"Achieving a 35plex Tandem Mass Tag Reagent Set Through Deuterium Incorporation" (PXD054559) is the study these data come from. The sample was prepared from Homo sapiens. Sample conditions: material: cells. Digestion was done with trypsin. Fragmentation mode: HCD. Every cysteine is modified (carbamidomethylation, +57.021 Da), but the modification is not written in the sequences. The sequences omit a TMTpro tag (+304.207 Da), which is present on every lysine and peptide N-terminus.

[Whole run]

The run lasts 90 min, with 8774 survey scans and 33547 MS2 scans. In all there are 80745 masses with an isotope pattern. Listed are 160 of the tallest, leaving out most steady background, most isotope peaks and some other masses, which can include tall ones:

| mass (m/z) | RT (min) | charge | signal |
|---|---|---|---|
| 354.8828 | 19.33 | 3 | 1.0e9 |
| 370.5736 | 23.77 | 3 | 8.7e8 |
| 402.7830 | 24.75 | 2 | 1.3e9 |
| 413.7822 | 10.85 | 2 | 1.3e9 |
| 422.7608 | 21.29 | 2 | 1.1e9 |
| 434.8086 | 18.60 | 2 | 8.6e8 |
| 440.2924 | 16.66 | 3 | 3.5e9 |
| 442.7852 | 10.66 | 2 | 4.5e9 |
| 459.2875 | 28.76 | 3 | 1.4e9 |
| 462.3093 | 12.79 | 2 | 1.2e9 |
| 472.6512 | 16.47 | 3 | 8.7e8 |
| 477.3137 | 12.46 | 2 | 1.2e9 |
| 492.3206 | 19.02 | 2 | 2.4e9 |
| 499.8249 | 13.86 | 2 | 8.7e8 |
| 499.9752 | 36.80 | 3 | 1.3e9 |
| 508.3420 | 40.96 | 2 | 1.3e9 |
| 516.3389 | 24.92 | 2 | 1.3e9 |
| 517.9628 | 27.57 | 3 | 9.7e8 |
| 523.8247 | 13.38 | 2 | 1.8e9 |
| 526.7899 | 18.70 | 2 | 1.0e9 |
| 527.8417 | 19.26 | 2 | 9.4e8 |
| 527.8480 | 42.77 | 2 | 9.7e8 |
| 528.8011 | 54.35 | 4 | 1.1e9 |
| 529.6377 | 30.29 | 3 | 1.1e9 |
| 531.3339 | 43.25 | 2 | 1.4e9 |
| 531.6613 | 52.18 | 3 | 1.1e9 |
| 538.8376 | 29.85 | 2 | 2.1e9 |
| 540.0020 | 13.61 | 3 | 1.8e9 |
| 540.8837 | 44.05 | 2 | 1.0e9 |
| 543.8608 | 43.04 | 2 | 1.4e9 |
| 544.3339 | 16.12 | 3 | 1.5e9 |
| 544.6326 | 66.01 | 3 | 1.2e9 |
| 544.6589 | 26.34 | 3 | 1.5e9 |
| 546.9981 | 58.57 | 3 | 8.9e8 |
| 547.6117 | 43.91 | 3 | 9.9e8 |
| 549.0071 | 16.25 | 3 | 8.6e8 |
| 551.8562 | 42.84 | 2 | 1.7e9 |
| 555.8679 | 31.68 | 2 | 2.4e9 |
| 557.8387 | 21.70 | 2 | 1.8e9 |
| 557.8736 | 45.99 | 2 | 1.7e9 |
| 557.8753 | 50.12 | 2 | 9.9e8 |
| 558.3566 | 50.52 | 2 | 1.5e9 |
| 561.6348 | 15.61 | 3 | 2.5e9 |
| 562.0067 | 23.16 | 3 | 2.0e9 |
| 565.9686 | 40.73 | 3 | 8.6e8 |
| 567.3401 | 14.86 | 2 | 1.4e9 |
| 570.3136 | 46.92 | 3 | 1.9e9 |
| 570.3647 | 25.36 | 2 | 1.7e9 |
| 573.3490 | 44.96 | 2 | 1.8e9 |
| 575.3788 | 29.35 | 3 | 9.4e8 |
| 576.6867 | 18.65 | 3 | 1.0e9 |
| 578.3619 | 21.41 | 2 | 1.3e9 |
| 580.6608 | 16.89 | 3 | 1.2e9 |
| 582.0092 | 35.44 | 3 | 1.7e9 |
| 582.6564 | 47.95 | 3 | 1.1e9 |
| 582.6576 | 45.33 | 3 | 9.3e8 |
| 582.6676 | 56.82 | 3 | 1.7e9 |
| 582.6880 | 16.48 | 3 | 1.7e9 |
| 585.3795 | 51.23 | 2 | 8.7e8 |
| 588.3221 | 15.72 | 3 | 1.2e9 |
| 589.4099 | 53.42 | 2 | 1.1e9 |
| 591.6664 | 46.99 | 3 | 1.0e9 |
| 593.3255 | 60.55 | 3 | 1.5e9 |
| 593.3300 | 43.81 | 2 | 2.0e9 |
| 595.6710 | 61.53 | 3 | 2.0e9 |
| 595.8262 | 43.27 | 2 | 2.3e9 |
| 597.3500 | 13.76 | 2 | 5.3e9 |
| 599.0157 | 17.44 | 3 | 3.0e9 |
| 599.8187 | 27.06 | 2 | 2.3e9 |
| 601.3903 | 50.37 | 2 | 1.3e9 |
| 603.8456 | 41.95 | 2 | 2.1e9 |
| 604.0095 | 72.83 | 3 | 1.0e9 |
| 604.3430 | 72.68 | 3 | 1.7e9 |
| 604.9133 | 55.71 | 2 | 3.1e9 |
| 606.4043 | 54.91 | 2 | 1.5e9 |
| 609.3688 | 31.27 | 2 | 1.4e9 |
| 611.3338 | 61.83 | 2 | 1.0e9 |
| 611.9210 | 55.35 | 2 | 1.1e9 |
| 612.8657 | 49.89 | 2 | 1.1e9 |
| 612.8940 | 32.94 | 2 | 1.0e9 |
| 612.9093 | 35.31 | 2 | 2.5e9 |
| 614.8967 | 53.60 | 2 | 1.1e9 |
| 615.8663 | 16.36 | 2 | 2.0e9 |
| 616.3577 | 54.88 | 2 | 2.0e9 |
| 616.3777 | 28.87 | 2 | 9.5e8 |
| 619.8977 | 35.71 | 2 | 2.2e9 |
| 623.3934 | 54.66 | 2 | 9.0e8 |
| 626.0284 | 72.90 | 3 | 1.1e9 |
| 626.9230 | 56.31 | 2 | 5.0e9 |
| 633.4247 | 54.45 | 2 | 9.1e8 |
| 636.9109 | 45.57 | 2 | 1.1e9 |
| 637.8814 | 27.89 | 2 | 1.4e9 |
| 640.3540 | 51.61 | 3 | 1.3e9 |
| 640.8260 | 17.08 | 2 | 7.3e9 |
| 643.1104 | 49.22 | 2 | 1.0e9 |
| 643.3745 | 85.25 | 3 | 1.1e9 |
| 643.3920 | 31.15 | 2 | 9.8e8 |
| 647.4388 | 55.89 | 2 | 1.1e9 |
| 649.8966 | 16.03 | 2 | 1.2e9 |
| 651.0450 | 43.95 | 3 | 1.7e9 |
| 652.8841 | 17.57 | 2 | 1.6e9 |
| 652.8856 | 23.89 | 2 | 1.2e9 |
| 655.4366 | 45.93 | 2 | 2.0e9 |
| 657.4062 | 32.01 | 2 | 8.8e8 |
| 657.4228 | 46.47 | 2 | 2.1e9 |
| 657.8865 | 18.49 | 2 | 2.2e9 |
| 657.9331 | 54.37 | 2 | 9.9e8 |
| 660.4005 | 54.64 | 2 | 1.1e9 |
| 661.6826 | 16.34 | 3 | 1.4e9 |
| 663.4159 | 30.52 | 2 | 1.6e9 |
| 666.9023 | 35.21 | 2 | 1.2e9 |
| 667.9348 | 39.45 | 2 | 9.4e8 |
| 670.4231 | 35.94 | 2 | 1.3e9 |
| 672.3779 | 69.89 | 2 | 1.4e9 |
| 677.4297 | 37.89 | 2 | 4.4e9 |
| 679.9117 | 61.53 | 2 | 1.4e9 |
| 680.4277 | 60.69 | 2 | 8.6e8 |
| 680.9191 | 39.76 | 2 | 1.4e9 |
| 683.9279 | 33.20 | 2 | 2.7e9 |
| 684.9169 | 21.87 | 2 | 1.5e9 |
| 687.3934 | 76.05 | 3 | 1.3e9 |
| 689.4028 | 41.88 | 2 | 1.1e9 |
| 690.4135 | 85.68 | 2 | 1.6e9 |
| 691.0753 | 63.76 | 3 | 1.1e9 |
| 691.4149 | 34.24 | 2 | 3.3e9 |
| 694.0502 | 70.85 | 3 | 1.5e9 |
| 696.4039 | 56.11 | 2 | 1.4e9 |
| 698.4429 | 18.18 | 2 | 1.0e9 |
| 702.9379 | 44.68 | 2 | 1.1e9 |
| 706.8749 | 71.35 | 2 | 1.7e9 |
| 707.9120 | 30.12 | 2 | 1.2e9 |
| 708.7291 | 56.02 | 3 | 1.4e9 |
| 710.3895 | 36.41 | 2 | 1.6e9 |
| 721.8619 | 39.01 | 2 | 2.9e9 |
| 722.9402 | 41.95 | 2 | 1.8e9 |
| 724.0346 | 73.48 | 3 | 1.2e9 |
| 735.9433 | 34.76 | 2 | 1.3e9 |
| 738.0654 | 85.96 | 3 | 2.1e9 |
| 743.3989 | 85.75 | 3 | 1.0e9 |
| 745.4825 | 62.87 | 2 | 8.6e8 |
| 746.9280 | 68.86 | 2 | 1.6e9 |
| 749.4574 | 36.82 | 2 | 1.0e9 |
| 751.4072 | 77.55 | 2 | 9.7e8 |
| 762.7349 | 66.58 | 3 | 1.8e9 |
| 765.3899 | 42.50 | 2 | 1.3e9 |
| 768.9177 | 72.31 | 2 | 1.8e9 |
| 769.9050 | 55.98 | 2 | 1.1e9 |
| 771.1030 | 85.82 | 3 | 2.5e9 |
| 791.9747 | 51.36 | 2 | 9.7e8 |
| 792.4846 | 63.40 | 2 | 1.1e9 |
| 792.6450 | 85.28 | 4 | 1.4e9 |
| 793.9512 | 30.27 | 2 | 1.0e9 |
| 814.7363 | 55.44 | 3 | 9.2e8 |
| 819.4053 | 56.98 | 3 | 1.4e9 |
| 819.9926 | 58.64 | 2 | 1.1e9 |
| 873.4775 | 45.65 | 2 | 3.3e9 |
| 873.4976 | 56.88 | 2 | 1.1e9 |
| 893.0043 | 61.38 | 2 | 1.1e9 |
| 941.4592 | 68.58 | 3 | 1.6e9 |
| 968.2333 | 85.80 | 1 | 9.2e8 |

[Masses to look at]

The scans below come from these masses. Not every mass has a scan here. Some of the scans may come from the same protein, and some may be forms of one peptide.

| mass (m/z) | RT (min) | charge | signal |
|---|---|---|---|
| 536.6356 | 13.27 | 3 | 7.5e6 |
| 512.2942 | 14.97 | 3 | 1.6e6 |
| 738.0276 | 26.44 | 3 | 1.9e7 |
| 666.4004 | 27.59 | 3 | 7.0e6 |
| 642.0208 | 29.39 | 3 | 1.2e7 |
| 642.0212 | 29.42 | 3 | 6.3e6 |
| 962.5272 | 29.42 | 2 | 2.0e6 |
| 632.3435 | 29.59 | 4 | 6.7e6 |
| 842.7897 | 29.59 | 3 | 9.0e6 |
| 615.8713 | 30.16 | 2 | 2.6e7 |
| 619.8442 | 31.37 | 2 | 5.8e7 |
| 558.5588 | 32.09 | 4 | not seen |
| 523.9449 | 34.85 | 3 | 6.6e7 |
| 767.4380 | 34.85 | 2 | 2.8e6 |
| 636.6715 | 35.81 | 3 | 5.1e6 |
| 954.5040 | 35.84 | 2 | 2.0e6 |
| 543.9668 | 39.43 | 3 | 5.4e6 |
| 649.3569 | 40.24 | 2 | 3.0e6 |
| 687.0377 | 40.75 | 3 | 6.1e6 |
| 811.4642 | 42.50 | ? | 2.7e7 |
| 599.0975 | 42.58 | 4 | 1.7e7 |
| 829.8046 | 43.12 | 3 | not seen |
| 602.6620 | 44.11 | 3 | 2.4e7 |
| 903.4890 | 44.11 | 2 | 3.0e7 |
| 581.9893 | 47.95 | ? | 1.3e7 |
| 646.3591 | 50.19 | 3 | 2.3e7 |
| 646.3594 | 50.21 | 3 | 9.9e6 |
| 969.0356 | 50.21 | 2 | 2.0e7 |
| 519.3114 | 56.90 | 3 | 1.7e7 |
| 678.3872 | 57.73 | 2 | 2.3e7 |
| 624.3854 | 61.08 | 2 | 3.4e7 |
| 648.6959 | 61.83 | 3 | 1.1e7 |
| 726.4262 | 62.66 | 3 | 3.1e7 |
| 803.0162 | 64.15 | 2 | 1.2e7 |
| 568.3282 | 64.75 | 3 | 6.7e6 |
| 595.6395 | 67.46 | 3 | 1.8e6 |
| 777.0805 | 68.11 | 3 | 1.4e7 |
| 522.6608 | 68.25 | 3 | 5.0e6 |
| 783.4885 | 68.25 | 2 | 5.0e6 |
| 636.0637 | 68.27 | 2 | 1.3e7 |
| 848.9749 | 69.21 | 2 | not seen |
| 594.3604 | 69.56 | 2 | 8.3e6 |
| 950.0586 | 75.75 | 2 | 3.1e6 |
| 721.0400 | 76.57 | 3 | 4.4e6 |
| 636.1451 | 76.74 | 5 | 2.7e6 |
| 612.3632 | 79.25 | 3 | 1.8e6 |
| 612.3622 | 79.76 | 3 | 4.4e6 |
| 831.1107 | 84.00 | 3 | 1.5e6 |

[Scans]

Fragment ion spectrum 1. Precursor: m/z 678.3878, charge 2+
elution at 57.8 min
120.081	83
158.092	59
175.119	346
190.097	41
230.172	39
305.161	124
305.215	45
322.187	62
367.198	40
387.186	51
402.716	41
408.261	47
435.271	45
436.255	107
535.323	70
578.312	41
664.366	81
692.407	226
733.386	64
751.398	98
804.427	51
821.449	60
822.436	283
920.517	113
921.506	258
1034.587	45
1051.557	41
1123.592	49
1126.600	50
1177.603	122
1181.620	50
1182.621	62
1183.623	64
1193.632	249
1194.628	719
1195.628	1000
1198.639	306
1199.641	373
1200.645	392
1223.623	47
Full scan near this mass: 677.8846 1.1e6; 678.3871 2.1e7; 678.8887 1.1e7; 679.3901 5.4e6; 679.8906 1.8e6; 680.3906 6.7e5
Peak labels: 175.12 is y1, 322.19 is y2, 435.27 is y3, 692.41 is y6, 821.45 is y7, 920.52 is y8, 436.26 is b1, 535.32 is b2, 664.37 is b3, 751.40 is b4, 822.44 is b5, 921.51 is b6, 1034.59 is b7, 158.09 is y1-NH3, 305.16 is y2-NH3, 402.72 is y7-NH3^2, 733.39 is b4-H2O, 804.43 is b5-H2O, 408.26 is a1, 387.19 is internal VESA, 120.08 is immonium F, 305.22 is cleaved tag
Candidate: MVESAVIFR, probability 99%

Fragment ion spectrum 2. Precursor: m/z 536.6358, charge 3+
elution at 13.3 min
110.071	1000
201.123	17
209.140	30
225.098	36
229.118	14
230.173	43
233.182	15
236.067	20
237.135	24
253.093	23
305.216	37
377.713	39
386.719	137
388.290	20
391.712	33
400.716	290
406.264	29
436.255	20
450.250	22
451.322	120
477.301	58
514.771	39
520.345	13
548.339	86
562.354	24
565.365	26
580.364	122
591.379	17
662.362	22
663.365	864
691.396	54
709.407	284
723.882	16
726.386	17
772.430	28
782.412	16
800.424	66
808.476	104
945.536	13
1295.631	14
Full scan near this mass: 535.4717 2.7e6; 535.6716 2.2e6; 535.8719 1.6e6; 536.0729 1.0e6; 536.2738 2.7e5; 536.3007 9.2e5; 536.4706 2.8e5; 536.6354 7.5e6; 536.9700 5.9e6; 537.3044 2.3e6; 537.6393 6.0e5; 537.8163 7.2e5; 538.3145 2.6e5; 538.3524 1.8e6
Peak labels: 451.32 is y1, 580.36 is y2, 709.41 is y3, 808.48 is y4, 945.54 is y5, 406.26 is b1, 477.30 is b2, 548.34 is b3, 663.37 is b4, 800.42 is b5, 400.72 is b5^2, 450.25 is b6^2, 514.77 is b7^2, 562.35 is y2-H2O, 691.40 is y3-H2O, 782.41 is b5-H2O, 391.71 is b5-H2O^2, 520.35 is a3, 772.43 is a5, 201.12 is internal VE-CO, 209.14 is internal HV-CO, 225.10 is internal DH-CO, 229.12 is internal VE, 237.14 is internal HV, 253.09 is internal DH, 110.07 is immonium H, 305.22 is cleaved tag
Candidate: TAADHVEEK, probability 99%

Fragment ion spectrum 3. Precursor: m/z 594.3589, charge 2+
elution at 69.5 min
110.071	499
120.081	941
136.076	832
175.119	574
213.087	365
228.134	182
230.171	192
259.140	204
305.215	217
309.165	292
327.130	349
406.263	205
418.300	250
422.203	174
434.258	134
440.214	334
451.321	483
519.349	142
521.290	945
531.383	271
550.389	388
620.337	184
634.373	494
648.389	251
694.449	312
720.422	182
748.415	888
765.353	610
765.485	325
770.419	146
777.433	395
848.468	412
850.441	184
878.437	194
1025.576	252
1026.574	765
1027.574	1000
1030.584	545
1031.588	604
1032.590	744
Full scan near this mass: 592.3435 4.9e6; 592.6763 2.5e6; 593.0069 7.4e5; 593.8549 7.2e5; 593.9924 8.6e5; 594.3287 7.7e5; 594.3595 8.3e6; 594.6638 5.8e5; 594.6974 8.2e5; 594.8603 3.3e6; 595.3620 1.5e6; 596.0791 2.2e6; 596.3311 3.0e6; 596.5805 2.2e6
Peak labels: 175.12 is y1, 770.42 is y6, 418.30 is b1, 531.38 is b2, 694.45 is b3, 765.49 is b4, 259.14 is y2-NH3, 120.08 is immonium F, 136.08 is immonium Y, 305.22 is cleaved tag
Candidate: LLYAFTR, probability 95%

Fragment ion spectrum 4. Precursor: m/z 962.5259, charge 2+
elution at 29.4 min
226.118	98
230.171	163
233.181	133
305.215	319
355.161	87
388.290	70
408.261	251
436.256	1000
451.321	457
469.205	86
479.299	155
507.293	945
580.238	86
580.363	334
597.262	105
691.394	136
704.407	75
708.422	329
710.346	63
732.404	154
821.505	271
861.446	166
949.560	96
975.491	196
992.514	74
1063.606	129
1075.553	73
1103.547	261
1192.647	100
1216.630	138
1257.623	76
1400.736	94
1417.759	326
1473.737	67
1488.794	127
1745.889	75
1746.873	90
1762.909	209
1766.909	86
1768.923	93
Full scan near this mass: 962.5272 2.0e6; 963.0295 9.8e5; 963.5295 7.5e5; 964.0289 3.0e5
Peak labels: 451.32 is y1, 580.36 is y2, 708.42 is y3, 821.51 is y4, 949.56 is y5, 1063.61 is y6, 1192.65 is y7, 1417.76 is y9, 1488.79 is y10, 436.26 is b1, 507.29 is b2, 732.40 is b4, 861.45 is b5, 975.49 is b6, 1103.55 is b7, 1216.63 is b8, 1473.74 is b10, 691.39 is y3-NH3, 1400.74 is y9-NH3, 408.26 is a1, 479.30 is a2, 704.41 is a4, 1075.55 is a7, 226.12 is internal PQ, 355.16 is internal PQE, 469.21 is internal PQEN, 597.26 is internal PQENQ, 710.35 is internal PQENQL, 305.22 is cleaved tag
Candidate: MAPQENQLQEK, probability 99%

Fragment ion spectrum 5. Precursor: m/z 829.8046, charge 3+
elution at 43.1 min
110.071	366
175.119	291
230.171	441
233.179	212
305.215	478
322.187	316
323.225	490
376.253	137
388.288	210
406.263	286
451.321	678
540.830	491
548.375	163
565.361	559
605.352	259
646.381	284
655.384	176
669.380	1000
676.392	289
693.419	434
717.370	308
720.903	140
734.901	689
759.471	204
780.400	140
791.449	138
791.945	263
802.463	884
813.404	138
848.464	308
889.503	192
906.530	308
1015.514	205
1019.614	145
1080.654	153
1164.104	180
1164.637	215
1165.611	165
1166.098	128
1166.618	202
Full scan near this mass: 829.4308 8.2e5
Peak labels: 451.32 is y1, 565.36 is y2, 693.42 is y3, 906.53 is y5, 1019.61 is y6, 1080.65 is b4, 540.83 is b4^2, 605.35 is b5^2, 669.38 is b6^2, 734.90 is b7^2, 791.45 is b8^2, 848.46 is b9^2, 676.39 is y3-NH3, 889.50 is y5-NH3, 305.22 is cleaved tag
Candidate: KEVDEQMLNVQNK, probability 99%

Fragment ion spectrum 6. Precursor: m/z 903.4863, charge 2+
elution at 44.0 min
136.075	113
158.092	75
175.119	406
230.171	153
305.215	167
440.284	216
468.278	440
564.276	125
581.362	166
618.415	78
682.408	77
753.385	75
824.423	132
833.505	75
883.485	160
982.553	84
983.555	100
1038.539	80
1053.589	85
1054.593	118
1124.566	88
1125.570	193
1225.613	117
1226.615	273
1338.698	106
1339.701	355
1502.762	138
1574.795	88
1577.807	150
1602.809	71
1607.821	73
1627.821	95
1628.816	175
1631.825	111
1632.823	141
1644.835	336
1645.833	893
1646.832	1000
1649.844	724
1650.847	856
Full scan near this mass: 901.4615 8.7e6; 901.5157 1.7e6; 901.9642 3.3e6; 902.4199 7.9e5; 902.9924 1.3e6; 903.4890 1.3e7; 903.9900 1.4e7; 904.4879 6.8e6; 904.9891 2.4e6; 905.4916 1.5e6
Peak labels: 175.12 is y1, 753.39 is y7, 824.42 is y8, 1124.57 is y11, 1225.61 is y12, 1338.70 is y13, 468.28 is b1, 581.36 is b2, 682.41 is b3, 883.49 is b5, 982.55 is b6, 1053.59 is b7, 158.09 is y1-NH3, 440.28 is a1, 136.08 is immonium Y, 305.22 is cleaved tag, 983.56 is b6 M+1
Candidate: YLTSNVAYGSTGIR, probability 99%

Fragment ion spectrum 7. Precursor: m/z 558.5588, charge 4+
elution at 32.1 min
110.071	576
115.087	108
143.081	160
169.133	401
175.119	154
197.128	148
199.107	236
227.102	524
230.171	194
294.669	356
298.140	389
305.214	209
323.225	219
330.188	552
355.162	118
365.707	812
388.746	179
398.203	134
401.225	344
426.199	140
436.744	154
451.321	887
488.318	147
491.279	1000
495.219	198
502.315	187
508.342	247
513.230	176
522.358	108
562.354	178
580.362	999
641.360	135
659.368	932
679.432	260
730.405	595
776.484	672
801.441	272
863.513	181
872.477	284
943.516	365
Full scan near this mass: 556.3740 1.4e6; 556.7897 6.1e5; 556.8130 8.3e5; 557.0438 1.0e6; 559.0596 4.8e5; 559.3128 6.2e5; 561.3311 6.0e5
Peak labels: 451.32 is y1, 580.36 is y2, 679.43 is y3, 776.48 is y4, 388.75 is y4^2, 863.51 is y5, 491.28 is b2, 659.37 is b4, 730.41 is b5, 801.44 is b6, 872.48 is b7, 943.52 is b8, 562.35 is y2-H2O, 641.36 is b4-H2O, 115.09 is internal AA-CO, 143.08 is internal AA, 169.13 is internal PV-CO, 197.13 is internal PV, 199.11 is internal EP-CO, 227.10 is internal EP, 298.14 is internal EPA, 355.16 is internal PEAG, 426.20 is internal PEAGA, 513.23 is internal PEAGAS, 305.21 is cleaved tag
Candidate: GEPAAAAAPEAGASPVEK, probability 99%

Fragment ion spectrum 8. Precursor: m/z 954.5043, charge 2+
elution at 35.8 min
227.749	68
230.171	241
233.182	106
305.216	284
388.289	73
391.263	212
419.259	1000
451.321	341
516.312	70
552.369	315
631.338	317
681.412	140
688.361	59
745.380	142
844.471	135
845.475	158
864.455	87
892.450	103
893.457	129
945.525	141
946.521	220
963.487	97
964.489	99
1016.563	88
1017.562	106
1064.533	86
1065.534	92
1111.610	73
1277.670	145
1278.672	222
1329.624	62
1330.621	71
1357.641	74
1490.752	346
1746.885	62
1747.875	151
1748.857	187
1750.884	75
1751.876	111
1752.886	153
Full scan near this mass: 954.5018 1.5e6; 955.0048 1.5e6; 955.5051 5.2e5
Peak labels: 451.32 is y1, 552.37 is y2, 681.41 is y3, 844.47 is y4, 945.53 is y5, 1016.56 is y6, 1277.67 is y9, 419.26 is b1, 516.31 is b2, 631.34 is b3, 688.36 is b4, 745.38 is b5, 892.45 is b6, 963.49 is b7, 1064.53 is b8, 391.26 is a1, 864.46 is a6, 305.22 is cleaved tag, 964.49 is b7 M+1, 1017.56 is y6 M+1, 1065.53 is b8 M+1, 1278.67 is y9 M+1
Candidate: NPDGGFATYETK, probability 99%

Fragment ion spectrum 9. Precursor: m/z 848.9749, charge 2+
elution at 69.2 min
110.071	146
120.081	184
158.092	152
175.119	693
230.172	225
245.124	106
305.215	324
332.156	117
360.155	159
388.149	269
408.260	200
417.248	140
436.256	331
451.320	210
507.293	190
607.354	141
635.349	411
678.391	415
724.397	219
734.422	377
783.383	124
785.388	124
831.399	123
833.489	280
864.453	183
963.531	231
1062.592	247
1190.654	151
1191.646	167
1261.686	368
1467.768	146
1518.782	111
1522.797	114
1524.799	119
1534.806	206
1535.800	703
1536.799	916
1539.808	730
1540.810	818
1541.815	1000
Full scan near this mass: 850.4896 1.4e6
Peak labels: 175.12 is y1, 607.35 is y5, 678.39 is y6, 864.45 is y8, 963.53 is y9, 1062.59 is y10, 1190.65 is y11, 1261.69 is y12, 436.26 is b1, 507.29 is b2, 635.35 is b3, 734.42 is b4, 833.49 is b5, 1191.65 is b9, 158.09 is y1-NH3, 408.26 is a1, 120.08 is immonium F, 305.22 is cleaved tag
Candidate: MAQVVGEATFIAR, probability 99%

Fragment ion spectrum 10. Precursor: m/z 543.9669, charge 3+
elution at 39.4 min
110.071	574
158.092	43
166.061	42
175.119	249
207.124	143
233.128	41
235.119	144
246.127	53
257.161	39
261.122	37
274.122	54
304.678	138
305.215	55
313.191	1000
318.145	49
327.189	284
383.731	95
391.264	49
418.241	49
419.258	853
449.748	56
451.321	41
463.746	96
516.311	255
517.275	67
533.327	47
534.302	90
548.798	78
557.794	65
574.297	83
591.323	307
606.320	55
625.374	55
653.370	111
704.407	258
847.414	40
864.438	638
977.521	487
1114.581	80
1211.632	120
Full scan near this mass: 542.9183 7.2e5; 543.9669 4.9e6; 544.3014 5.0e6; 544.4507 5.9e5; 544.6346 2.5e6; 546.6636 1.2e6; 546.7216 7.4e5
Peak labels: 175.12 is y1, 534.30 is y4, 591.32 is y5, 704.41 is y6, 864.44 is y7, 977.52 is y8, 1114.58 is y9, 557.79 is y9^2, 1211.63 is y10, 606.32 is y10^2, 419.26 is b1, 516.31 is b2, 653.37 is b3, 327.19 is b3^2, 383.73 is b4^2, 463.75 is b5^2, 548.80 is b7^2, 158.09 is y1-NH3, 257.16 is y2-NH3, 517.28 is y4-NH3, 574.30 is y5-NH3, 847.41 is y7-NH3, 391.26 is a1, 625.37 is a3, 207.12 is internal PH-CO, 233.13 is internal PY-CO, 235.12 is internal PH, 246.13 is internal LC-CO, 261.12 is internal PY, 274.12 is internal LC, 318.15 is internal GPY, 110.07 is immonium H, 305.22 is cleaved tag
Candidate: NPHLCLGPYVR, probability 99%

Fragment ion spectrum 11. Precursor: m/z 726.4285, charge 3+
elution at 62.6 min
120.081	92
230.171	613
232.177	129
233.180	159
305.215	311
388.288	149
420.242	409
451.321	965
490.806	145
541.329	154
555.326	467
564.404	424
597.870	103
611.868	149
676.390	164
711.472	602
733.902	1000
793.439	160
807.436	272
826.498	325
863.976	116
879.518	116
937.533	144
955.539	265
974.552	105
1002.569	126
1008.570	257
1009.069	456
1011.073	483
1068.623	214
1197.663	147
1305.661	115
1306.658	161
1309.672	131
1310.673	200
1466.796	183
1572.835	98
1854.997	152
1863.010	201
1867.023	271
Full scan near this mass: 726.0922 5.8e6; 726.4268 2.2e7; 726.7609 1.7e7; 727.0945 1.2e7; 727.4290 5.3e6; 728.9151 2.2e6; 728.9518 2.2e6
Peak labels: 451.32 is y1, 564.40 is y2, 711.47 is y3, 826.50 is y4, 955.54 is y5, 1068.62 is y6, 1197.66 is y7, 879.52 is y9^2, 420.24 is b1, 490.81 is b3^2, 555.33 is b4^2, 611.87 is b5^2, 676.39 is b6^2, 1466.80 is b7, 733.90 is b7^2, 807.44 is b8^2, 863.98 is b9^2, 937.53 is y5-H2O, 120.08 is immonium F, 305.22 is cleaved tag
Candidate: DKQELEDFIK, probability 99%

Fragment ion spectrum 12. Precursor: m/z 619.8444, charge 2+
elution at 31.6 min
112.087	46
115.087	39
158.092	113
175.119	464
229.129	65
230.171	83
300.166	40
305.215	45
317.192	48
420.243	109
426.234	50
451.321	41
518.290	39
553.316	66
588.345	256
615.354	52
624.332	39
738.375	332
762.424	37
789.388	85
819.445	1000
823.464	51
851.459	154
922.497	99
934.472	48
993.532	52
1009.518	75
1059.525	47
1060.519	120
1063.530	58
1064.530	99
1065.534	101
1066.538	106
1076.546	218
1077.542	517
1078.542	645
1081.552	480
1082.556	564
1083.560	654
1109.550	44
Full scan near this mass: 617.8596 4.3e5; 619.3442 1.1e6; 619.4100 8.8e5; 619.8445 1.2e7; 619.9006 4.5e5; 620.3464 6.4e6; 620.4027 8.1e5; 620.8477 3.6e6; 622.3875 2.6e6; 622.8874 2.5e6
Peak labels: 175.12 is y1, 317.19 is y3, 615.35 is y7, 762.42 is y8, 819.45 is y9, 420.24 is b1, 624.33 is b3, 738.38 is b5, 851.46 is b6, 922.50 is b7, 993.53 is b8, 158.09 is y1-NH3, 229.13 is y2-NH3, 300.17 is y3-NH3, 823.46 is a6, 112.09 is immonium R-NH3, 305.22 is cleaved tag
Candidate: DGFGGLAAAR, probability 99%

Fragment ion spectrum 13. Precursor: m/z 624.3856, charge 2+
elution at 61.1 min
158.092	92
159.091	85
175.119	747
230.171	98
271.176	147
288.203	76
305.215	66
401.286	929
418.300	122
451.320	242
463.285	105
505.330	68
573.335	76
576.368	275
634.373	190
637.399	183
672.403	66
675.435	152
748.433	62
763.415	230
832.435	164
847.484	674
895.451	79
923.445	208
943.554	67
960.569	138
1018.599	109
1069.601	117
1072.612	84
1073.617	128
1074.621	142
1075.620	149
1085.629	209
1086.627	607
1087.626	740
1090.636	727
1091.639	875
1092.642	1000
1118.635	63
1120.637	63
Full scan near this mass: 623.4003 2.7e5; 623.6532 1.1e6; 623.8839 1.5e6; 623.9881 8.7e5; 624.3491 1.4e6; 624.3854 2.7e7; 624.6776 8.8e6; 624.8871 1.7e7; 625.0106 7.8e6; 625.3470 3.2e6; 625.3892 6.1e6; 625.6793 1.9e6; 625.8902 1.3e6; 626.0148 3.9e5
Peak labels: 175.12 is y1, 288.20 is y2, 401.29 is y3, 573.34 is y5, 672.40 is y6, 463.29 is b2, 576.37 is b3, 675.44 is b4, 847.48 is b6, 960.57 is b7, 158.09 is y1-NH3, 271.18 is y2-NH3, 305.22 is cleaved tag
Candidate: GTLVGDILR, probability 99%

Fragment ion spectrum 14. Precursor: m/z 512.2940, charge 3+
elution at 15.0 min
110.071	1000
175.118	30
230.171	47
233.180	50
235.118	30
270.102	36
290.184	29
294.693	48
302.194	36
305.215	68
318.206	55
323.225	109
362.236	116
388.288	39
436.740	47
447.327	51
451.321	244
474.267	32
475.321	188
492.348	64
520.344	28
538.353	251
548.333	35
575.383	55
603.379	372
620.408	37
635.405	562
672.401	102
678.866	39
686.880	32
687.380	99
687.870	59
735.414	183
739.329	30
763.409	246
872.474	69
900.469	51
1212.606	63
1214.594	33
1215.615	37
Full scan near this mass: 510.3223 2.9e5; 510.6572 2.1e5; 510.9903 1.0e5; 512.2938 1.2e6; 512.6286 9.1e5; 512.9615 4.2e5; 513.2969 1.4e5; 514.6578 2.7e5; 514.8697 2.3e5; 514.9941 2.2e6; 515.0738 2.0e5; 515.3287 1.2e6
Peak labels: 451.32 is y1, 538.35 is y2, 635.41 is y3, 318.21 is y3^2, 362.24 is b1, 475.32 is b2, 603.38 is b3, 763.41 is b4, 900.47 is b5, 520.34 is y2-H2O, 447.33 is a2, 575.38 is a3, 735.41 is a4, 872.47 is a5, 235.12 is internal HP, 110.07 is immonium H, 305.22 is cleaved tag
Candidate: GLQCHPSK, probability 99%

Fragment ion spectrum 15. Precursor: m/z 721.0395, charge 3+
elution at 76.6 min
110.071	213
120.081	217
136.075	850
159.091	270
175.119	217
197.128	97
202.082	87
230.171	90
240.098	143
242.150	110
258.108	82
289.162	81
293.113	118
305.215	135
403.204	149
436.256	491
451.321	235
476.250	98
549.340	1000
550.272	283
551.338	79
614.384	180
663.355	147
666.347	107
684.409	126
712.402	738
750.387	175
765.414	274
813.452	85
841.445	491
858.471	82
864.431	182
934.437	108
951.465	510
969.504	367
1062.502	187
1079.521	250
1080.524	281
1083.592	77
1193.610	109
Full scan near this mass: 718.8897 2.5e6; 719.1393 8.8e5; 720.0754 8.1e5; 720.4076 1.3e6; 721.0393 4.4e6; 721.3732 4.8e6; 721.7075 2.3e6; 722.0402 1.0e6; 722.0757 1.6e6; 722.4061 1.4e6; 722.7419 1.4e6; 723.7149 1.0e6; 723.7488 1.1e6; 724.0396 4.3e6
Peak labels: 175.12 is y1, 289.16 is y2, 403.20 is y3, 550.27 is y4, 663.36 is y5, 750.39 is y6, 864.43 is y7, 951.47 is y8, 1079.52 is y9, 436.26 is b1, 549.34 is b2, 712.40 is b3, 841.45 is b4, 969.50 is b5, 934.44 is y8-NH3, 1062.50 is y9-NH3, 1193.61 is b7-NH3, 684.41 is a3, 813.45 is a4, 202.08 is internal SN, 240.10 is internal EQ-H2O, 242.15 is internal QL, 258.11 is internal EQ, 293.11 is internal YE, 120.08 is immonium F, 136.08 is immonium Y, 305.22 is cleaved tag, 1080.52 is y9 M+1
Candidate: MLYEQLQSNSLFNNR, probability 99%

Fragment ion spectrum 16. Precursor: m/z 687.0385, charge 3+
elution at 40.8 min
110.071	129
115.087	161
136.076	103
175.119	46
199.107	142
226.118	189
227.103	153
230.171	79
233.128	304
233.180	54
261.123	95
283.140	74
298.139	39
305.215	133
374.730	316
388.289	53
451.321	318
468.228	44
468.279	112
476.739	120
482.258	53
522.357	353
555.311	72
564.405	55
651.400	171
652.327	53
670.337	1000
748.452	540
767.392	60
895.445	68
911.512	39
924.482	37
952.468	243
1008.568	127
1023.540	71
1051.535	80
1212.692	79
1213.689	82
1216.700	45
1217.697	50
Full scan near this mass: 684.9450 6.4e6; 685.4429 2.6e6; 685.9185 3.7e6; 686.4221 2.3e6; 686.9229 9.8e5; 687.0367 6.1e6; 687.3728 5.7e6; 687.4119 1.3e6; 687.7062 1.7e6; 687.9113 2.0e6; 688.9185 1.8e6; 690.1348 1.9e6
Peak labels: 451.32 is y1, 522.36 is y2, 651.40 is y3, 748.45 is y4, 374.73 is y4^2, 911.51 is y5, 1008.57 is y6, 468.28 is b1, 555.31 is b2, 670.34 is b3, 767.39 is b4, 895.45 is b5, 952.47 is b6, 1051.54 is b7, 652.33 is b3-H2O, 1023.54 is a7, 199.11 is internal PE-CO, 226.12 is internal PQ, 227.10 is internal PE, 233.13 is internal PY-CO, 261.12 is internal PY, 283.14 is internal PQG, 298.14 is internal PEA, 136.08 is immonium Y, 305.22 is cleaved tag
Candidate: YSDPQGVPYPEAK, probability 99%

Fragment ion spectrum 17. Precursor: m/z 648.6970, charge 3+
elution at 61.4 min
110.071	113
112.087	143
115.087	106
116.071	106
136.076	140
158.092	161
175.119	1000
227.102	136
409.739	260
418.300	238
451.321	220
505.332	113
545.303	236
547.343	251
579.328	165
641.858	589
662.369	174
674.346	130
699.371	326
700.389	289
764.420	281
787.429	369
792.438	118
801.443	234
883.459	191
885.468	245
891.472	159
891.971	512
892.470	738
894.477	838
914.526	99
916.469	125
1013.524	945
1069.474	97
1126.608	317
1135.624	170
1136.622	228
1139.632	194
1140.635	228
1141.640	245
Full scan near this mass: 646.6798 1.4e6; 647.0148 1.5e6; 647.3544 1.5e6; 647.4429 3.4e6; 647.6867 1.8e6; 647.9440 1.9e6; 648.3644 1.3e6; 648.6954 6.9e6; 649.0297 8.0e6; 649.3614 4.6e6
Peak labels: 175.12 is y1, 545.30 is y4, 674.35 is y5, 787.43 is y6, 916.47 is y7, 1013.52 is y8, 1126.61 is y9, 641.86 is y10^2, 699.37 is y11^2, 418.30 is b1, 547.34 is b2, 662.37 is b3, 409.74 is b4^2, 579.33 is b7^2, 700.39 is b9^2, 764.42 is b10^2, 158.09 is y1-NH3, 801.44 is b4-NH3, 914.53 is b5-NH3, 1139.63 is b7-H2O, 227.10 is internal PE, 112.09 is immonium R-NH3, 1140.64 is b7-H2O M+1, 1141.64 is b7-H2O M+2
Candidate: IEDRLPELEQLER, probability 99%

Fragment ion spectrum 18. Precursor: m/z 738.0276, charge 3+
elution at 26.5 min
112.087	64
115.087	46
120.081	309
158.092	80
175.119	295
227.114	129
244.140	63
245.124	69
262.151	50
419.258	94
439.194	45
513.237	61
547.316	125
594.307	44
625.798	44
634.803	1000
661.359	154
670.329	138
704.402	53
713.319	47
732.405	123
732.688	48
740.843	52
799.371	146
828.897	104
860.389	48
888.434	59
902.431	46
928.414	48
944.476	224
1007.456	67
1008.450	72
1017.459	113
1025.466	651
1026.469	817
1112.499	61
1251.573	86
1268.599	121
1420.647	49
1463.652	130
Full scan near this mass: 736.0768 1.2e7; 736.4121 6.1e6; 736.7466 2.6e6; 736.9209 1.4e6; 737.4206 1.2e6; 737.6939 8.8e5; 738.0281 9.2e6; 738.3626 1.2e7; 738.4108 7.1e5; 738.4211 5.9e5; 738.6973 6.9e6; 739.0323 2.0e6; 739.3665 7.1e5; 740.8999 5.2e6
Peak labels: 175.12 is y1, 262.15 is y2, 670.33 is y5, 799.37 is y6, 928.41 is y7, 1025.47 is y8, 513.24 is y8^2, 1268.60 is y10, 634.80 is y10^2, 740.84 is y12^2, 419.26 is b1, 547.32 is b2, 661.36 is b3, 944.48 is b6, 594.31 is b8^2, 828.90 is b12^2, 902.43 is b13^2, 158.09 is y1-NH3, 244.14 is y2-H2O, 245.12 is y2-NH3, 1007.46 is y8-H2O, 1008.45 is y8-NH3, 1251.57 is y10-NH3, 625.80 is y10-H2O^2, 1463.65 is y12-NH3, 112.09 is immonium R-NH3, 120.08 is immonium F, 1026.47 is y8 M+1
Candidate: NQNAPDSRPEENFFSR, probability 99%

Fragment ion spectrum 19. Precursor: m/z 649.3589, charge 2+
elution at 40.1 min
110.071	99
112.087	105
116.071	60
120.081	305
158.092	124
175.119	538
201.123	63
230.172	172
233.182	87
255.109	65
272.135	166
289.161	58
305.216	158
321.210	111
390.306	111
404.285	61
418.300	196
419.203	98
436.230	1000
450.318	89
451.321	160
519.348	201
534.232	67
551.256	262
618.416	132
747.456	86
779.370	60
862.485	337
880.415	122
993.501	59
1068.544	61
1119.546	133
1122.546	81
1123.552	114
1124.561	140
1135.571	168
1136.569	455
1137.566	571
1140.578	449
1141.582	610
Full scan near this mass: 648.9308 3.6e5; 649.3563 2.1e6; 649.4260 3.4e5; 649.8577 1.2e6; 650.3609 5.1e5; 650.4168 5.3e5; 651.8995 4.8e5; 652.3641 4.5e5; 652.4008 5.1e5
Peak labels: 175.12 is y1, 289.16 is y2, 436.23 is y3, 551.26 is y4, 779.37 is y6, 880.42 is y7, 418.30 is b1, 519.35 is b2, 618.42 is b3, 747.46 is b4, 862.49 is b5, 158.09 is y1-NH3, 272.14 is y2-NH3, 419.20 is y3-NH3, 534.23 is y4-NH3, 390.31 is a1, 201.12 is internal TV, 112.09 is immonium R-NH3, 120.08 is immonium F, 305.22 is cleaved tag
Candidate: LTVEDFNR, probability 99%

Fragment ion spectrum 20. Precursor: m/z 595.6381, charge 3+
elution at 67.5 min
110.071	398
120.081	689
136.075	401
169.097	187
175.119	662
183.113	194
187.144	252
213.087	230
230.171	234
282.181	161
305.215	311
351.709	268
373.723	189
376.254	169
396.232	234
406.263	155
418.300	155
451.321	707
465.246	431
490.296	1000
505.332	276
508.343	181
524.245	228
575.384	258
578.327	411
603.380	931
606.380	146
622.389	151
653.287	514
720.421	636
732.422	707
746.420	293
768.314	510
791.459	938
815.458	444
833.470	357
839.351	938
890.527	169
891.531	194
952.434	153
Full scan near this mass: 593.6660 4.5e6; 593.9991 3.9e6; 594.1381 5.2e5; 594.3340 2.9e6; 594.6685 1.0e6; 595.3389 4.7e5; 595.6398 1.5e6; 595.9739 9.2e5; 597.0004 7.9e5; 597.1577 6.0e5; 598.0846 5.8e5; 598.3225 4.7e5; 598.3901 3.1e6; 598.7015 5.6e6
Peak labels: 175.12 is y1, 524.25 is y4, 653.29 is y5, 768.31 is y6, 839.35 is y7, 952.43 is y8, 376.25 is b1, 490.30 is b3, 603.38 is b4, 732.42 is b5, 833.47 is b6, 815.46 is b6-H2O, 575.38 is a4, 120.08 is immonium F, 305.22 is cleaved tag
Candidate: AGGIETIAN(deam)EFSDR, probability 99%

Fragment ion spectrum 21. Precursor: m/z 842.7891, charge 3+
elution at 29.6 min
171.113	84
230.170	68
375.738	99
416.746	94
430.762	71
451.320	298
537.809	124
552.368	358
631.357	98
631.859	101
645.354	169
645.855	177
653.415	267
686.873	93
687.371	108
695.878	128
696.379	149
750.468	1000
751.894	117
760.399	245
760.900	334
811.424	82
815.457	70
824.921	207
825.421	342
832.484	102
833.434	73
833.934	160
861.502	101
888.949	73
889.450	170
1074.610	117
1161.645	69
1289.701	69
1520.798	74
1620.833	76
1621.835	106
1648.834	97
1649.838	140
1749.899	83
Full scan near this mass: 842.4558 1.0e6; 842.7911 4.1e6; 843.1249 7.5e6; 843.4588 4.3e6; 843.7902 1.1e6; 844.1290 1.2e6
Peak labels: 451.32 is y1, 552.37 is y2, 653.42 is y3, 750.47 is y4, 375.74 is y4^2, 832.48 is b4, 416.75 is b4^2, 1074.61 is b6, 537.81 is b6^2, 1161.65 is b7, 1289.70 is b8, 645.35 is b8^2, 695.88 is b9^2, 760.40 is b10^2, 1648.83 is b11, 824.92 is b11^2, 888.95 is b12^2, 861.50 is y5-NH3, 430.76 is y5-H2O^2, 815.46 is b4-NH3, 686.87 is b9-H2O^2, 687.37 is b9-NH3^2, 1620.83 is a11, 645.86 is b8^2 M+1, 696.38 is b9^2 M+1, 760.90 is b10^2 M+1, 825.42 is b11^2 M+1, 1621.84 is a11 M+1, 1649.84 is b11 M+1
Candidate: RELEIESQTEEQPTTK, probability 99%

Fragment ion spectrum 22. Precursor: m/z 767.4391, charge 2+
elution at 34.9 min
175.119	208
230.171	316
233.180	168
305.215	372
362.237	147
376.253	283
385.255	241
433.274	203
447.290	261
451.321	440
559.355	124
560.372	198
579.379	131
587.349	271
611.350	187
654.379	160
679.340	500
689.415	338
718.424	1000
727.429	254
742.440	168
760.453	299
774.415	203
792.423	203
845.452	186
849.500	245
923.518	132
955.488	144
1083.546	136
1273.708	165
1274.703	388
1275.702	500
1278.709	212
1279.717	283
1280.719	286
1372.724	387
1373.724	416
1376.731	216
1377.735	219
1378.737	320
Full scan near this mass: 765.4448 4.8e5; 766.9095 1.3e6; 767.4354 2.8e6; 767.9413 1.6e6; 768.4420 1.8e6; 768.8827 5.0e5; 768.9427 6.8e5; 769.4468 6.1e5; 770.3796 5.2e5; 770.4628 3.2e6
Peak labels: 451.32 is y1, 611.35 is y2, 774.42 is y3, 845.45 is y4, 376.25 is b1, 447.29 is b2, 560.37 is b3, 689.42 is b4, 760.45 is b5, 923.52 is b6, 1083.55 is b7, 742.44 is b5-H2O, 305.22 is cleaved tag
Candidate: AALEAYCK, probability 90%

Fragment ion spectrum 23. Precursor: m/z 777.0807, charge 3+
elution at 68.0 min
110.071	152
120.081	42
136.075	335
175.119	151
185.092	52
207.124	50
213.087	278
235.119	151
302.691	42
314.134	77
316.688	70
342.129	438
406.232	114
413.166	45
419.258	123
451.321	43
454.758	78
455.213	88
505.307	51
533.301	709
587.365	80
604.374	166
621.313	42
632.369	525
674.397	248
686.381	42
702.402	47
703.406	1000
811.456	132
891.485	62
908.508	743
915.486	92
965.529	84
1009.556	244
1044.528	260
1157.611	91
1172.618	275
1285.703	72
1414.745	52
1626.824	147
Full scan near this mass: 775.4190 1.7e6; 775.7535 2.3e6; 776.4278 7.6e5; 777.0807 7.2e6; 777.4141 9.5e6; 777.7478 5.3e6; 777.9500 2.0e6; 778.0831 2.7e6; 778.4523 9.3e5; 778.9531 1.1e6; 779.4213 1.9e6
Peak labels: 175.12 is y1, 587.37 is y4, 674.40 is y5, 811.46 is y6, 406.23 is y6^2, 908.51 is y7, 454.76 is y7^2, 1009.56 is y8, 1172.62 is y9, 1285.70 is y10, 1414.75 is y11, 1626.82 is y13, 419.26 is b1, 533.30 is b2, 632.37 is b3, 703.41 is b4, 915.49 is b6, 1044.53 is b7, 1157.61 is b8, 891.49 is y7-NH3, 686.38 is b4-NH3, 505.31 is a2, 604.37 is a3, 185.09 is internal PD-CO, 207.12 is internal PH-CO, 213.09 is internal PD, 235.12 is internal PH, 342.13 is internal PDE, 413.17 is internal APDE, 455.21 is internal PDEL, 621.31 is internal PHSWL, 110.07 is immonium H, 136.08 is immonium Y
Candidate: NNVAPDELYTPHSWLLR, probability 99%

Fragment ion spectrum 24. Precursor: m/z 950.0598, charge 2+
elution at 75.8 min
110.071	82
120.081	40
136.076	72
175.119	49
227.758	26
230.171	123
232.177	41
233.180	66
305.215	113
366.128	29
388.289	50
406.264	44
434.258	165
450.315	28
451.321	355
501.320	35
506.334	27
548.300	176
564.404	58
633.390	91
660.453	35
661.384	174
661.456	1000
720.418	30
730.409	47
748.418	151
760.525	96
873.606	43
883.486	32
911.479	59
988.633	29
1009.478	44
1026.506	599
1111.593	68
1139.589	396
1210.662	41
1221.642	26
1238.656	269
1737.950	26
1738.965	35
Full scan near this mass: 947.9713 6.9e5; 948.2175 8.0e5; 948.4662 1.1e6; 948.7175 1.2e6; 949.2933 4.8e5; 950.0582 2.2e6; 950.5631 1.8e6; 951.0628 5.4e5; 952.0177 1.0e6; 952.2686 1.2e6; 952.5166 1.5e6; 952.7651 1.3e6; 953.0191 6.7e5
Peak labels: 451.32 is y1, 564.40 is y2, 661.46 is y3, 760.53 is y4, 873.61 is y5, 988.63 is y6, 434.26 is b1, 548.30 is b2, 661.38 is b3, 748.42 is b4, 911.48 is b5, 1026.51 is b6, 1139.59 is b7, 1238.66 is b8, 730.41 is b4-H2O, 1009.48 is b6-NH3, 1221.64 is b8-NH3, 406.26 is a1, 633.39 is a3, 720.42 is a4, 883.49 is a5, 1111.59 is a7, 1210.66 is a8, 366.13 is internal SYD, 136.08 is immonium Y, 305.22 is cleaved tag
Candidate: ENLSYDLVPLK, probability 99%

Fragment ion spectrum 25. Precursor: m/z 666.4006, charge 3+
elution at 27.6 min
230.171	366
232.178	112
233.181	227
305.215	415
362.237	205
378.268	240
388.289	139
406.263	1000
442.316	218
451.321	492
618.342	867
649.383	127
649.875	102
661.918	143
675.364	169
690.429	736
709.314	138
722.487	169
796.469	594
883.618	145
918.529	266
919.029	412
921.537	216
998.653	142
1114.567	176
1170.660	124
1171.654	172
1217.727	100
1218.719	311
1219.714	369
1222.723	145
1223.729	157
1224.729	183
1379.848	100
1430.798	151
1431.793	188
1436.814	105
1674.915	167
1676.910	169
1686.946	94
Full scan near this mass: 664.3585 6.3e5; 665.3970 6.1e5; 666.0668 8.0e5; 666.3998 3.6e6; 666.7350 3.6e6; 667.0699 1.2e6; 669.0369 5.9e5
Peak labels: 451.32 is y1, 883.62 is y2, 442.32 is y2^2, 998.65 is y3, 661.92 is y6^2, 1379.85 is y7, 690.43 is y7^2, 796.47 is y9^2, 406.26 is b1, 618.34 is b3, 675.36 is b4, 1114.57 is b8, 378.27 is a1, 305.22 is cleaved tag
Candidate: TPN(deam)GPNIDKK, probability 99%

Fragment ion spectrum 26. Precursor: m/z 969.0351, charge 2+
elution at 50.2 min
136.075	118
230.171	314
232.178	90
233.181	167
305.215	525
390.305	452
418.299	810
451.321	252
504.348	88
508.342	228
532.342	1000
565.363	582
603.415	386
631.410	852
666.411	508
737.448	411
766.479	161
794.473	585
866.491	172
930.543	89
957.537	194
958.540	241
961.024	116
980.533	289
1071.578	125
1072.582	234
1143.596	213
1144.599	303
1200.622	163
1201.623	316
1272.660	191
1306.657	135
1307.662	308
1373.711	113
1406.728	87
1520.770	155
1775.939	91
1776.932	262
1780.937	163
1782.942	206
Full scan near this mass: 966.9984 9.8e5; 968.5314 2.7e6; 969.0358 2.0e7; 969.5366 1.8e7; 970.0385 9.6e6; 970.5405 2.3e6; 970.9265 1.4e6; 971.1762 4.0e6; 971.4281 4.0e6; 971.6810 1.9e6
Peak labels: 451.32 is y1, 508.34 is y2, 565.36 is y3, 666.41 is y4, 737.45 is y5, 866.49 is y6, 980.53 is y7, 1143.60 is y8, 1306.66 is y9, 418.30 is b1, 532.34 is b2, 631.41 is b3, 794.47 is b4, 957.54 is b5, 1071.58 is b6, 1200.62 is b7, 390.31 is a1, 504.35 is a2, 603.42 is a3, 766.48 is a4, 136.08 is immonium Y, 305.22 is cleaved tag
Candidate: INVYYNEATGGK, probability 99%

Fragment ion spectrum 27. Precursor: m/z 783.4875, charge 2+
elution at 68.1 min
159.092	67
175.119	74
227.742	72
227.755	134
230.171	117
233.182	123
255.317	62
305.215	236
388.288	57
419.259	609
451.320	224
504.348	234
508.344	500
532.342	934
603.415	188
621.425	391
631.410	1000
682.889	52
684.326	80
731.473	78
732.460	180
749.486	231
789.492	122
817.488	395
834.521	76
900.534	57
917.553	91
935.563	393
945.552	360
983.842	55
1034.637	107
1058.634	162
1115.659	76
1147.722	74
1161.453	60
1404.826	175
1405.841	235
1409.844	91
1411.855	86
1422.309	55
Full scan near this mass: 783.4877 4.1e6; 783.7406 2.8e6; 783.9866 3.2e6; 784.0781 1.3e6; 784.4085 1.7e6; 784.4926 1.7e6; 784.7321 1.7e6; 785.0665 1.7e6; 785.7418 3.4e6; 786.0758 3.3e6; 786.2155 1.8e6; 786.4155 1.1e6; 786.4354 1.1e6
Peak labels: 451.32 is y1, 508.34 is y2, 621.43 is y3, 749.49 is y4, 935.56 is y5, 1034.64 is y6, 1147.72 is y7, 419.26 is b1, 532.34 is b2, 631.41 is b3, 817.49 is b4, 945.55 is b5, 1058.63 is b6, 1115.66 is b7, 731.47 is y4-H2O, 732.46 is y4-NH3, 504.35 is a2, 603.42 is a3, 789.49 is a4, 917.55 is a5, 159.09 is immonium W, 305.22 is cleaved tag
Candidate: NLVWQLGK, probability 99%

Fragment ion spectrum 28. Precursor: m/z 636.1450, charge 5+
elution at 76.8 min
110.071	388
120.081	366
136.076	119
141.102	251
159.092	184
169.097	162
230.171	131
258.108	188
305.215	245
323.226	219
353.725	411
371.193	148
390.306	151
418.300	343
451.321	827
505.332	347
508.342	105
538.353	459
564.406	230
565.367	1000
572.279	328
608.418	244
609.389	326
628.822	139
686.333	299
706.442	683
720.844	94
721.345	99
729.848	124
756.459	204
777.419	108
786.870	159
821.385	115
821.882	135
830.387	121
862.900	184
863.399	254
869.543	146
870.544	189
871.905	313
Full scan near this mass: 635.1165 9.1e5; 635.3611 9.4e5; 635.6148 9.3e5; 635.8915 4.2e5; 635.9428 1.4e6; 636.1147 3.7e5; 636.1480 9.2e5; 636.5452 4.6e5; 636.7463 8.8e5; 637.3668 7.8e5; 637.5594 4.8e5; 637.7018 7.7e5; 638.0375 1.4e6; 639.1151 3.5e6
Peak labels: 451.32 is y1, 538.35 is y2, 609.39 is y3, 706.44 is y4, 353.73 is y4^2, 777.42 is b5, 572.28 is b8^2, 628.82 is b9^2, 686.33 is b10^2, 729.85 is b11^2, 786.87 is b12^2, 830.39 is b13^2, 720.84 is b11-H2O^2, 721.35 is b11-NH3^2, 821.39 is b13-H2O^2, 821.88 is b13-NH3^2, 871.91 is b14-H2O^2, 141.10 is internal PA-CO, 169.10 is internal PA, 258.11 is internal QE, 371.19 is internal IQE, 110.07 is immonium H, 120.08 is immonium F, 305.22 is cleaved tag
Candidate: NGPGFHNDIDSNSTIQEILIPASK via the M+1 peak, probability 90%

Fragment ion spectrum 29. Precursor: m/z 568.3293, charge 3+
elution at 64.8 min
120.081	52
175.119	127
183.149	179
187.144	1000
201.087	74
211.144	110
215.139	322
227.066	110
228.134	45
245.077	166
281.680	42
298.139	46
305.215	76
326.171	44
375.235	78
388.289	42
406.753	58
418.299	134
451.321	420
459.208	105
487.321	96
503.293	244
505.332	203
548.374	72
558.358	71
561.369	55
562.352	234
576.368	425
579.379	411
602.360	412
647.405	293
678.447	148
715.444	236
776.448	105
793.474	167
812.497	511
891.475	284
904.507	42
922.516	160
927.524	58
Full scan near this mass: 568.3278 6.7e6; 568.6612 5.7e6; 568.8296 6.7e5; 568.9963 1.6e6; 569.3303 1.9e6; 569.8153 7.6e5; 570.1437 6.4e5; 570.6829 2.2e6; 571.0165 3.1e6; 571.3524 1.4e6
Peak labels: 175.12 is y1, 375.24 is y3, 503.29 is y4, 602.36 is y5, 715.44 is y6, 812.50 is y7, 406.75 is y7^2, 927.52 is y8, 418.30 is b1, 505.33 is b2, 576.37 is b3, 647.41 is b4, 776.45 is b5, 891.48 is b6, 487.32 is b2-H2O, 558.36 is b3-H2O, 548.37 is a3, 183.15 is internal PL-CO, 201.09 is internal AE, 211.14 is internal PL, 227.07 is internal ED-H2O, 228.13 is internal VQ, 245.08 is internal ED, 326.17 is internal DPL, 305.22 is cleaved tag
Candidate: LSAAEDPLVQSLR, probability 99%

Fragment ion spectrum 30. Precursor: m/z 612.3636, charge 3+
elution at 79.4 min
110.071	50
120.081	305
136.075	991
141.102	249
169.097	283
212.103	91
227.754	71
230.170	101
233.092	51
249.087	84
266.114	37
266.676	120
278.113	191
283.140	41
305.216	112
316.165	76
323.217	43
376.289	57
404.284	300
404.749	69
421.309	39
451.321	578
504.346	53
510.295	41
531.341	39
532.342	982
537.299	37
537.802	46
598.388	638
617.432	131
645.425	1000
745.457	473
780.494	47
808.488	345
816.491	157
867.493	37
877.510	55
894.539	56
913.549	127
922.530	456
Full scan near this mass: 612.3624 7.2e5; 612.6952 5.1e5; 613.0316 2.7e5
Peak labels: 451.32 is y1, 598.39 is y2, 745.46 is y3, 816.49 is y4, 913.55 is y5, 404.28 is b1, 532.34 is b2, 645.43 is b3, 808.49 is b4, 922.53 is b5, 376.29 is a1, 504.35 is a2, 617.43 is a3, 780.49 is a4, 894.54 is a5, 141.10 is internal PA-CO, 169.10 is internal PA, 212.10 is internal NP, 278.11 is internal YN, 283.14 is internal NPA, 316.17 is internal PAF, 120.08 is immonium F, 136.08 is immonium Y, 305.22 is cleaved tag
Candidate: VQIYNPAFFK, probability 99%

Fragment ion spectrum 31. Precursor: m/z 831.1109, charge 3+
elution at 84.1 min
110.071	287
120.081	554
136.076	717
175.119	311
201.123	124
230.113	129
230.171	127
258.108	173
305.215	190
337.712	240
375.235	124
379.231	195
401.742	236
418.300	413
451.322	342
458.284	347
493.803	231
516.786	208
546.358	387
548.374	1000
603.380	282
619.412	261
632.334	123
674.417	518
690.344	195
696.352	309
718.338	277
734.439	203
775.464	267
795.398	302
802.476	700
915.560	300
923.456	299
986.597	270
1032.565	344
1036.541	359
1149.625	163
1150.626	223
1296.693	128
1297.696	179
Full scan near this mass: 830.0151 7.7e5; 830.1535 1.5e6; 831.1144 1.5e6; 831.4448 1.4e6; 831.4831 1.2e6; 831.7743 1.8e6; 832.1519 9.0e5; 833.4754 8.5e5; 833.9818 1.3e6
Peak labels: 175.12 is y1, 375.24 is y3, 632.33 is y5, 795.40 is y6, 923.46 is y7, 1036.54 is y8, 1149.63 is y9, 1296.69 is y10, 418.30 is b1, 546.36 is b2, 674.42 is b3, 775.46 is b4, 1032.57 is b6, 201.12 is internal SL, 230.11 is internal QT, 258.11 is internal QE, 120.08 is immonium F, 136.08 is immonium Y, 305.22 is cleaved tag, 1150.63 is y9 M+1, 1297.70 is y10 M+1
Candidate: LQQTQEYFIIQYQESLR, probability 99%

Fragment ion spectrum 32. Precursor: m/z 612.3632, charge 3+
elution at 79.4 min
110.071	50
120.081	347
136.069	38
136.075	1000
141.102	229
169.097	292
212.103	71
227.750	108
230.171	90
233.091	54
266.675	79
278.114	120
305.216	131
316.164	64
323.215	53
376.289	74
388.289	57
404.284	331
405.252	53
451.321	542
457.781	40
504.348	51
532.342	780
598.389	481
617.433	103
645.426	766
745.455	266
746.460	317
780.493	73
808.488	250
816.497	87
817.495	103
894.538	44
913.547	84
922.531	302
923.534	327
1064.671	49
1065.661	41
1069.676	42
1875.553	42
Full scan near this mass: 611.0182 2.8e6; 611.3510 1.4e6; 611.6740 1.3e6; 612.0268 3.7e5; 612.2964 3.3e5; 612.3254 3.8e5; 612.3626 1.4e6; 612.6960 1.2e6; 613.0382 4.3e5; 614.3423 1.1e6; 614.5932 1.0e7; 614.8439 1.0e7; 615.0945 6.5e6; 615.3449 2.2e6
Same precursor as scan 30 and at about the same time. Shared peaks include that scan's b3, b4, b5, y1, y2, y3, y4 and y5.
Peak labels: 451.32 is y1, 598.39 is y2, 745.46 is y3, 816.50 is y4, 913.55 is y5, 404.28 is b1, 532.34 is b2, 645.43 is b3, 808.49 is b4, 922.53 is b5, 376.29 is a1, 504.35 is a2, 617.43 is a3, 780.49 is a4, 894.54 is a5, 141.10 is internal PA-CO, 169.10 is internal PA, 212.10 is internal NP, 278.11 is internal YN, 316.16 is internal PAF, 120.08 is immonium F, 136.08 is immonium Y, 305.22 is cleaved tag, 923.53 is b5 M+1
Candidate: VQIYNPAFFK, probability 99%

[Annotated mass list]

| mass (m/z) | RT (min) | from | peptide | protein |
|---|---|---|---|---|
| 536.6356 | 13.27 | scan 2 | TAADHVEEK | RABEP1 |
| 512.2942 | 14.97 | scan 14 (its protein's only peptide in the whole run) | GLQCHPSK | WDR74 (rests on one peptide) |
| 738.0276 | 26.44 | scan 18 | NQNAPDSRPEENFFSR | UPF2 |
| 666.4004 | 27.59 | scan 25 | TPN(deam)GPNIDKK | HSPH1 |
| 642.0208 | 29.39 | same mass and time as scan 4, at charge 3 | MAPQENQLQEK | XRCC4 |
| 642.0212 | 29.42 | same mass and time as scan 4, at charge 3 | MAPQENQLQEK | XRCC4 |
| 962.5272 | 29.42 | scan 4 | MAPQENQLQEK | XRCC4 |
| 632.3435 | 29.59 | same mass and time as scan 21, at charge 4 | RELEIESQTEEQPTTK | UTP6 |
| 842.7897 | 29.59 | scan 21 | RELEIESQTEEQPTTK | UTP6 |
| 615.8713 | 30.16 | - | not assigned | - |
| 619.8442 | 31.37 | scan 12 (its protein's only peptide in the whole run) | DGFGGLAAAR | FUBP3 (rests on one peptide) |
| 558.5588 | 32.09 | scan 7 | GEPAAAAAPEAGASPVEK | MARCKS |
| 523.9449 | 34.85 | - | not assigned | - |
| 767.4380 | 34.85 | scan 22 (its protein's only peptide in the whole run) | AALEAYCK | ANAPC2 (rests on one peptide) |
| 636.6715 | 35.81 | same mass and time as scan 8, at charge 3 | NPDGGFATYETK | LSS |
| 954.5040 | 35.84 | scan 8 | NPDGGFATYETK | LSS |
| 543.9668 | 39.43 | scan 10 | NPHLCLGPYVR | TAF6L |
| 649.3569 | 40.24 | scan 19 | LTVEDFNR | TAF6L |
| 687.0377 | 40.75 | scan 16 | YSDPQGVPYPEAK | HSPH1 |
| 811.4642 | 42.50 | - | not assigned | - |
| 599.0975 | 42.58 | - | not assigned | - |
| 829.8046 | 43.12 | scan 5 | KEVDEQMLNVQNK | TUBB4B (or a close relative) |
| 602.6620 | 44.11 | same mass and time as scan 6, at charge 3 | YLTSNVAYGSTGIR | PANK2 (or a close relative) |
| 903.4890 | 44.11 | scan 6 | YLTSNVAYGSTGIR | PANK2 (or a close relative) |
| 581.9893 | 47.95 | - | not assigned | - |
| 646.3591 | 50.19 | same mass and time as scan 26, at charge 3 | INVYYNEATGGK | TUBB4B |
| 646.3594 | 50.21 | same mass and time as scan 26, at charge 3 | INVYYNEATGGK | TUBB4B |
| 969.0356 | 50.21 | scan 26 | INVYYNEATGGK | TUBB4B |
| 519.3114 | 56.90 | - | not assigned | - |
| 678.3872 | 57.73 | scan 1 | MVESAVIFR | UPF2 |
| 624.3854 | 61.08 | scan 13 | GTLVGDILR | NDUFAF7 |
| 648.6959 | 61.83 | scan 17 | IEDRLPELEQLER | UTP6 |
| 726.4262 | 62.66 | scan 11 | DKQELEDFIK | RABEP1 |
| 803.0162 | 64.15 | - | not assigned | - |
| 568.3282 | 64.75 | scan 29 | LSAAEDPLVQSLR | LSS |
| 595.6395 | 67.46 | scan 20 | AGGIETIAN(deam)EFSDR | HSPH1 |
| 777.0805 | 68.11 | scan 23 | NNVAPDELYTPHSWLLR | LSS |
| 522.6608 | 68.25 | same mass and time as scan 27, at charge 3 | NLVWQLGK | HSPH1 |
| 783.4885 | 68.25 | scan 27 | NLVWQLGK | HSPH1 |
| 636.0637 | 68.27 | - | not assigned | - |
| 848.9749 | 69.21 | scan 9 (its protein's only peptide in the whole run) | MAQVVGEATFIAR | HEATR5B (rests on one peptide) |
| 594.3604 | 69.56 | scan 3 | LLYAFTR | RARS1 (or a close relative) |
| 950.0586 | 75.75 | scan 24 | ENLSYDLVPLK | HSPH1 |
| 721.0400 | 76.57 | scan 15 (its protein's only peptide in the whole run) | MLYEQLQSNSLFNNR | DHX57 (rests on one peptide) |
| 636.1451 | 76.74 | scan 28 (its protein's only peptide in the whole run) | NGPGFHNDIDSNSTIQEILIPASK via the M+1 peak | FUBP3 (rests on one peptide) |
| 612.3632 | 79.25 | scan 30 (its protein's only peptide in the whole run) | VQIYNPAFFK | ST3GAL2 (rests on one peptide) |
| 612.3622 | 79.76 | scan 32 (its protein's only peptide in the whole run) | VQIYNPAFFK | ST3GAL2 (rests on one peptide) |
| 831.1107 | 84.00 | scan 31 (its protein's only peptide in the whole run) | LQQTQEYFIIQYQESLR | STAT5A (or a close relative) (rests on one peptide) |

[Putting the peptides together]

- Scans 1 and 18: 2 peptides of Regulator of nonsense transcripts 2 (UPF2, Q9HAU5). These scans cover residues 148-163 and 883-891 of its 1272 residues.
- Scans 2 and 11: 2 peptides of Rab GTPase-binding effector protein 1 (RABEP1, Q15276). These scans cover residues 577-586 and 693-701 of its 862 residues.
- Scans 5 and 26: 2 peptides of Tubulin beta-4B chain (TUBB4B, P68371). These scans cover residues 47-58 and 324-336 of its 445 residues. 1 of the peptides could also come from a close relative.
- Scans 8, 23 and 29: 3 peptides of Lanosterol synthase (LSS, P48449). These scans cover residues 248-260, 278-294 and 495-506 of its 732 residues.
- Scans 10 and 19: 2 peptides of TAF6-like RNA polymerase II p300/CBP-associated factor-associated factor 65 kDa subunit 6L (TAF6L, Q9Y6J9). These scans cover residues 63-70 and 226-236 of its 622 residues.
- Scans 12 and 28: 2 peptides of Far upstream element-binding protein 3 (FUBP3, Q96I24). These scans cover residues 150-173 and 328-337 of its 572 residues.
- Scans 16, 20, 24, 25 and 27: 5 peptides of Heat shock protein 105 kDa (HSPH1, Q92598). These scans cover residues 20-33, 85-95, 446-458, 601-608 and 815-824 of its 858 residues.
- Scans 17 and 21: 2 peptides of U3 small nucleolar RNA-associated protein 6 homolog (UTP6, Q9NYH9). These scans cover residues 9-21 and 280-295 of its 597 residues.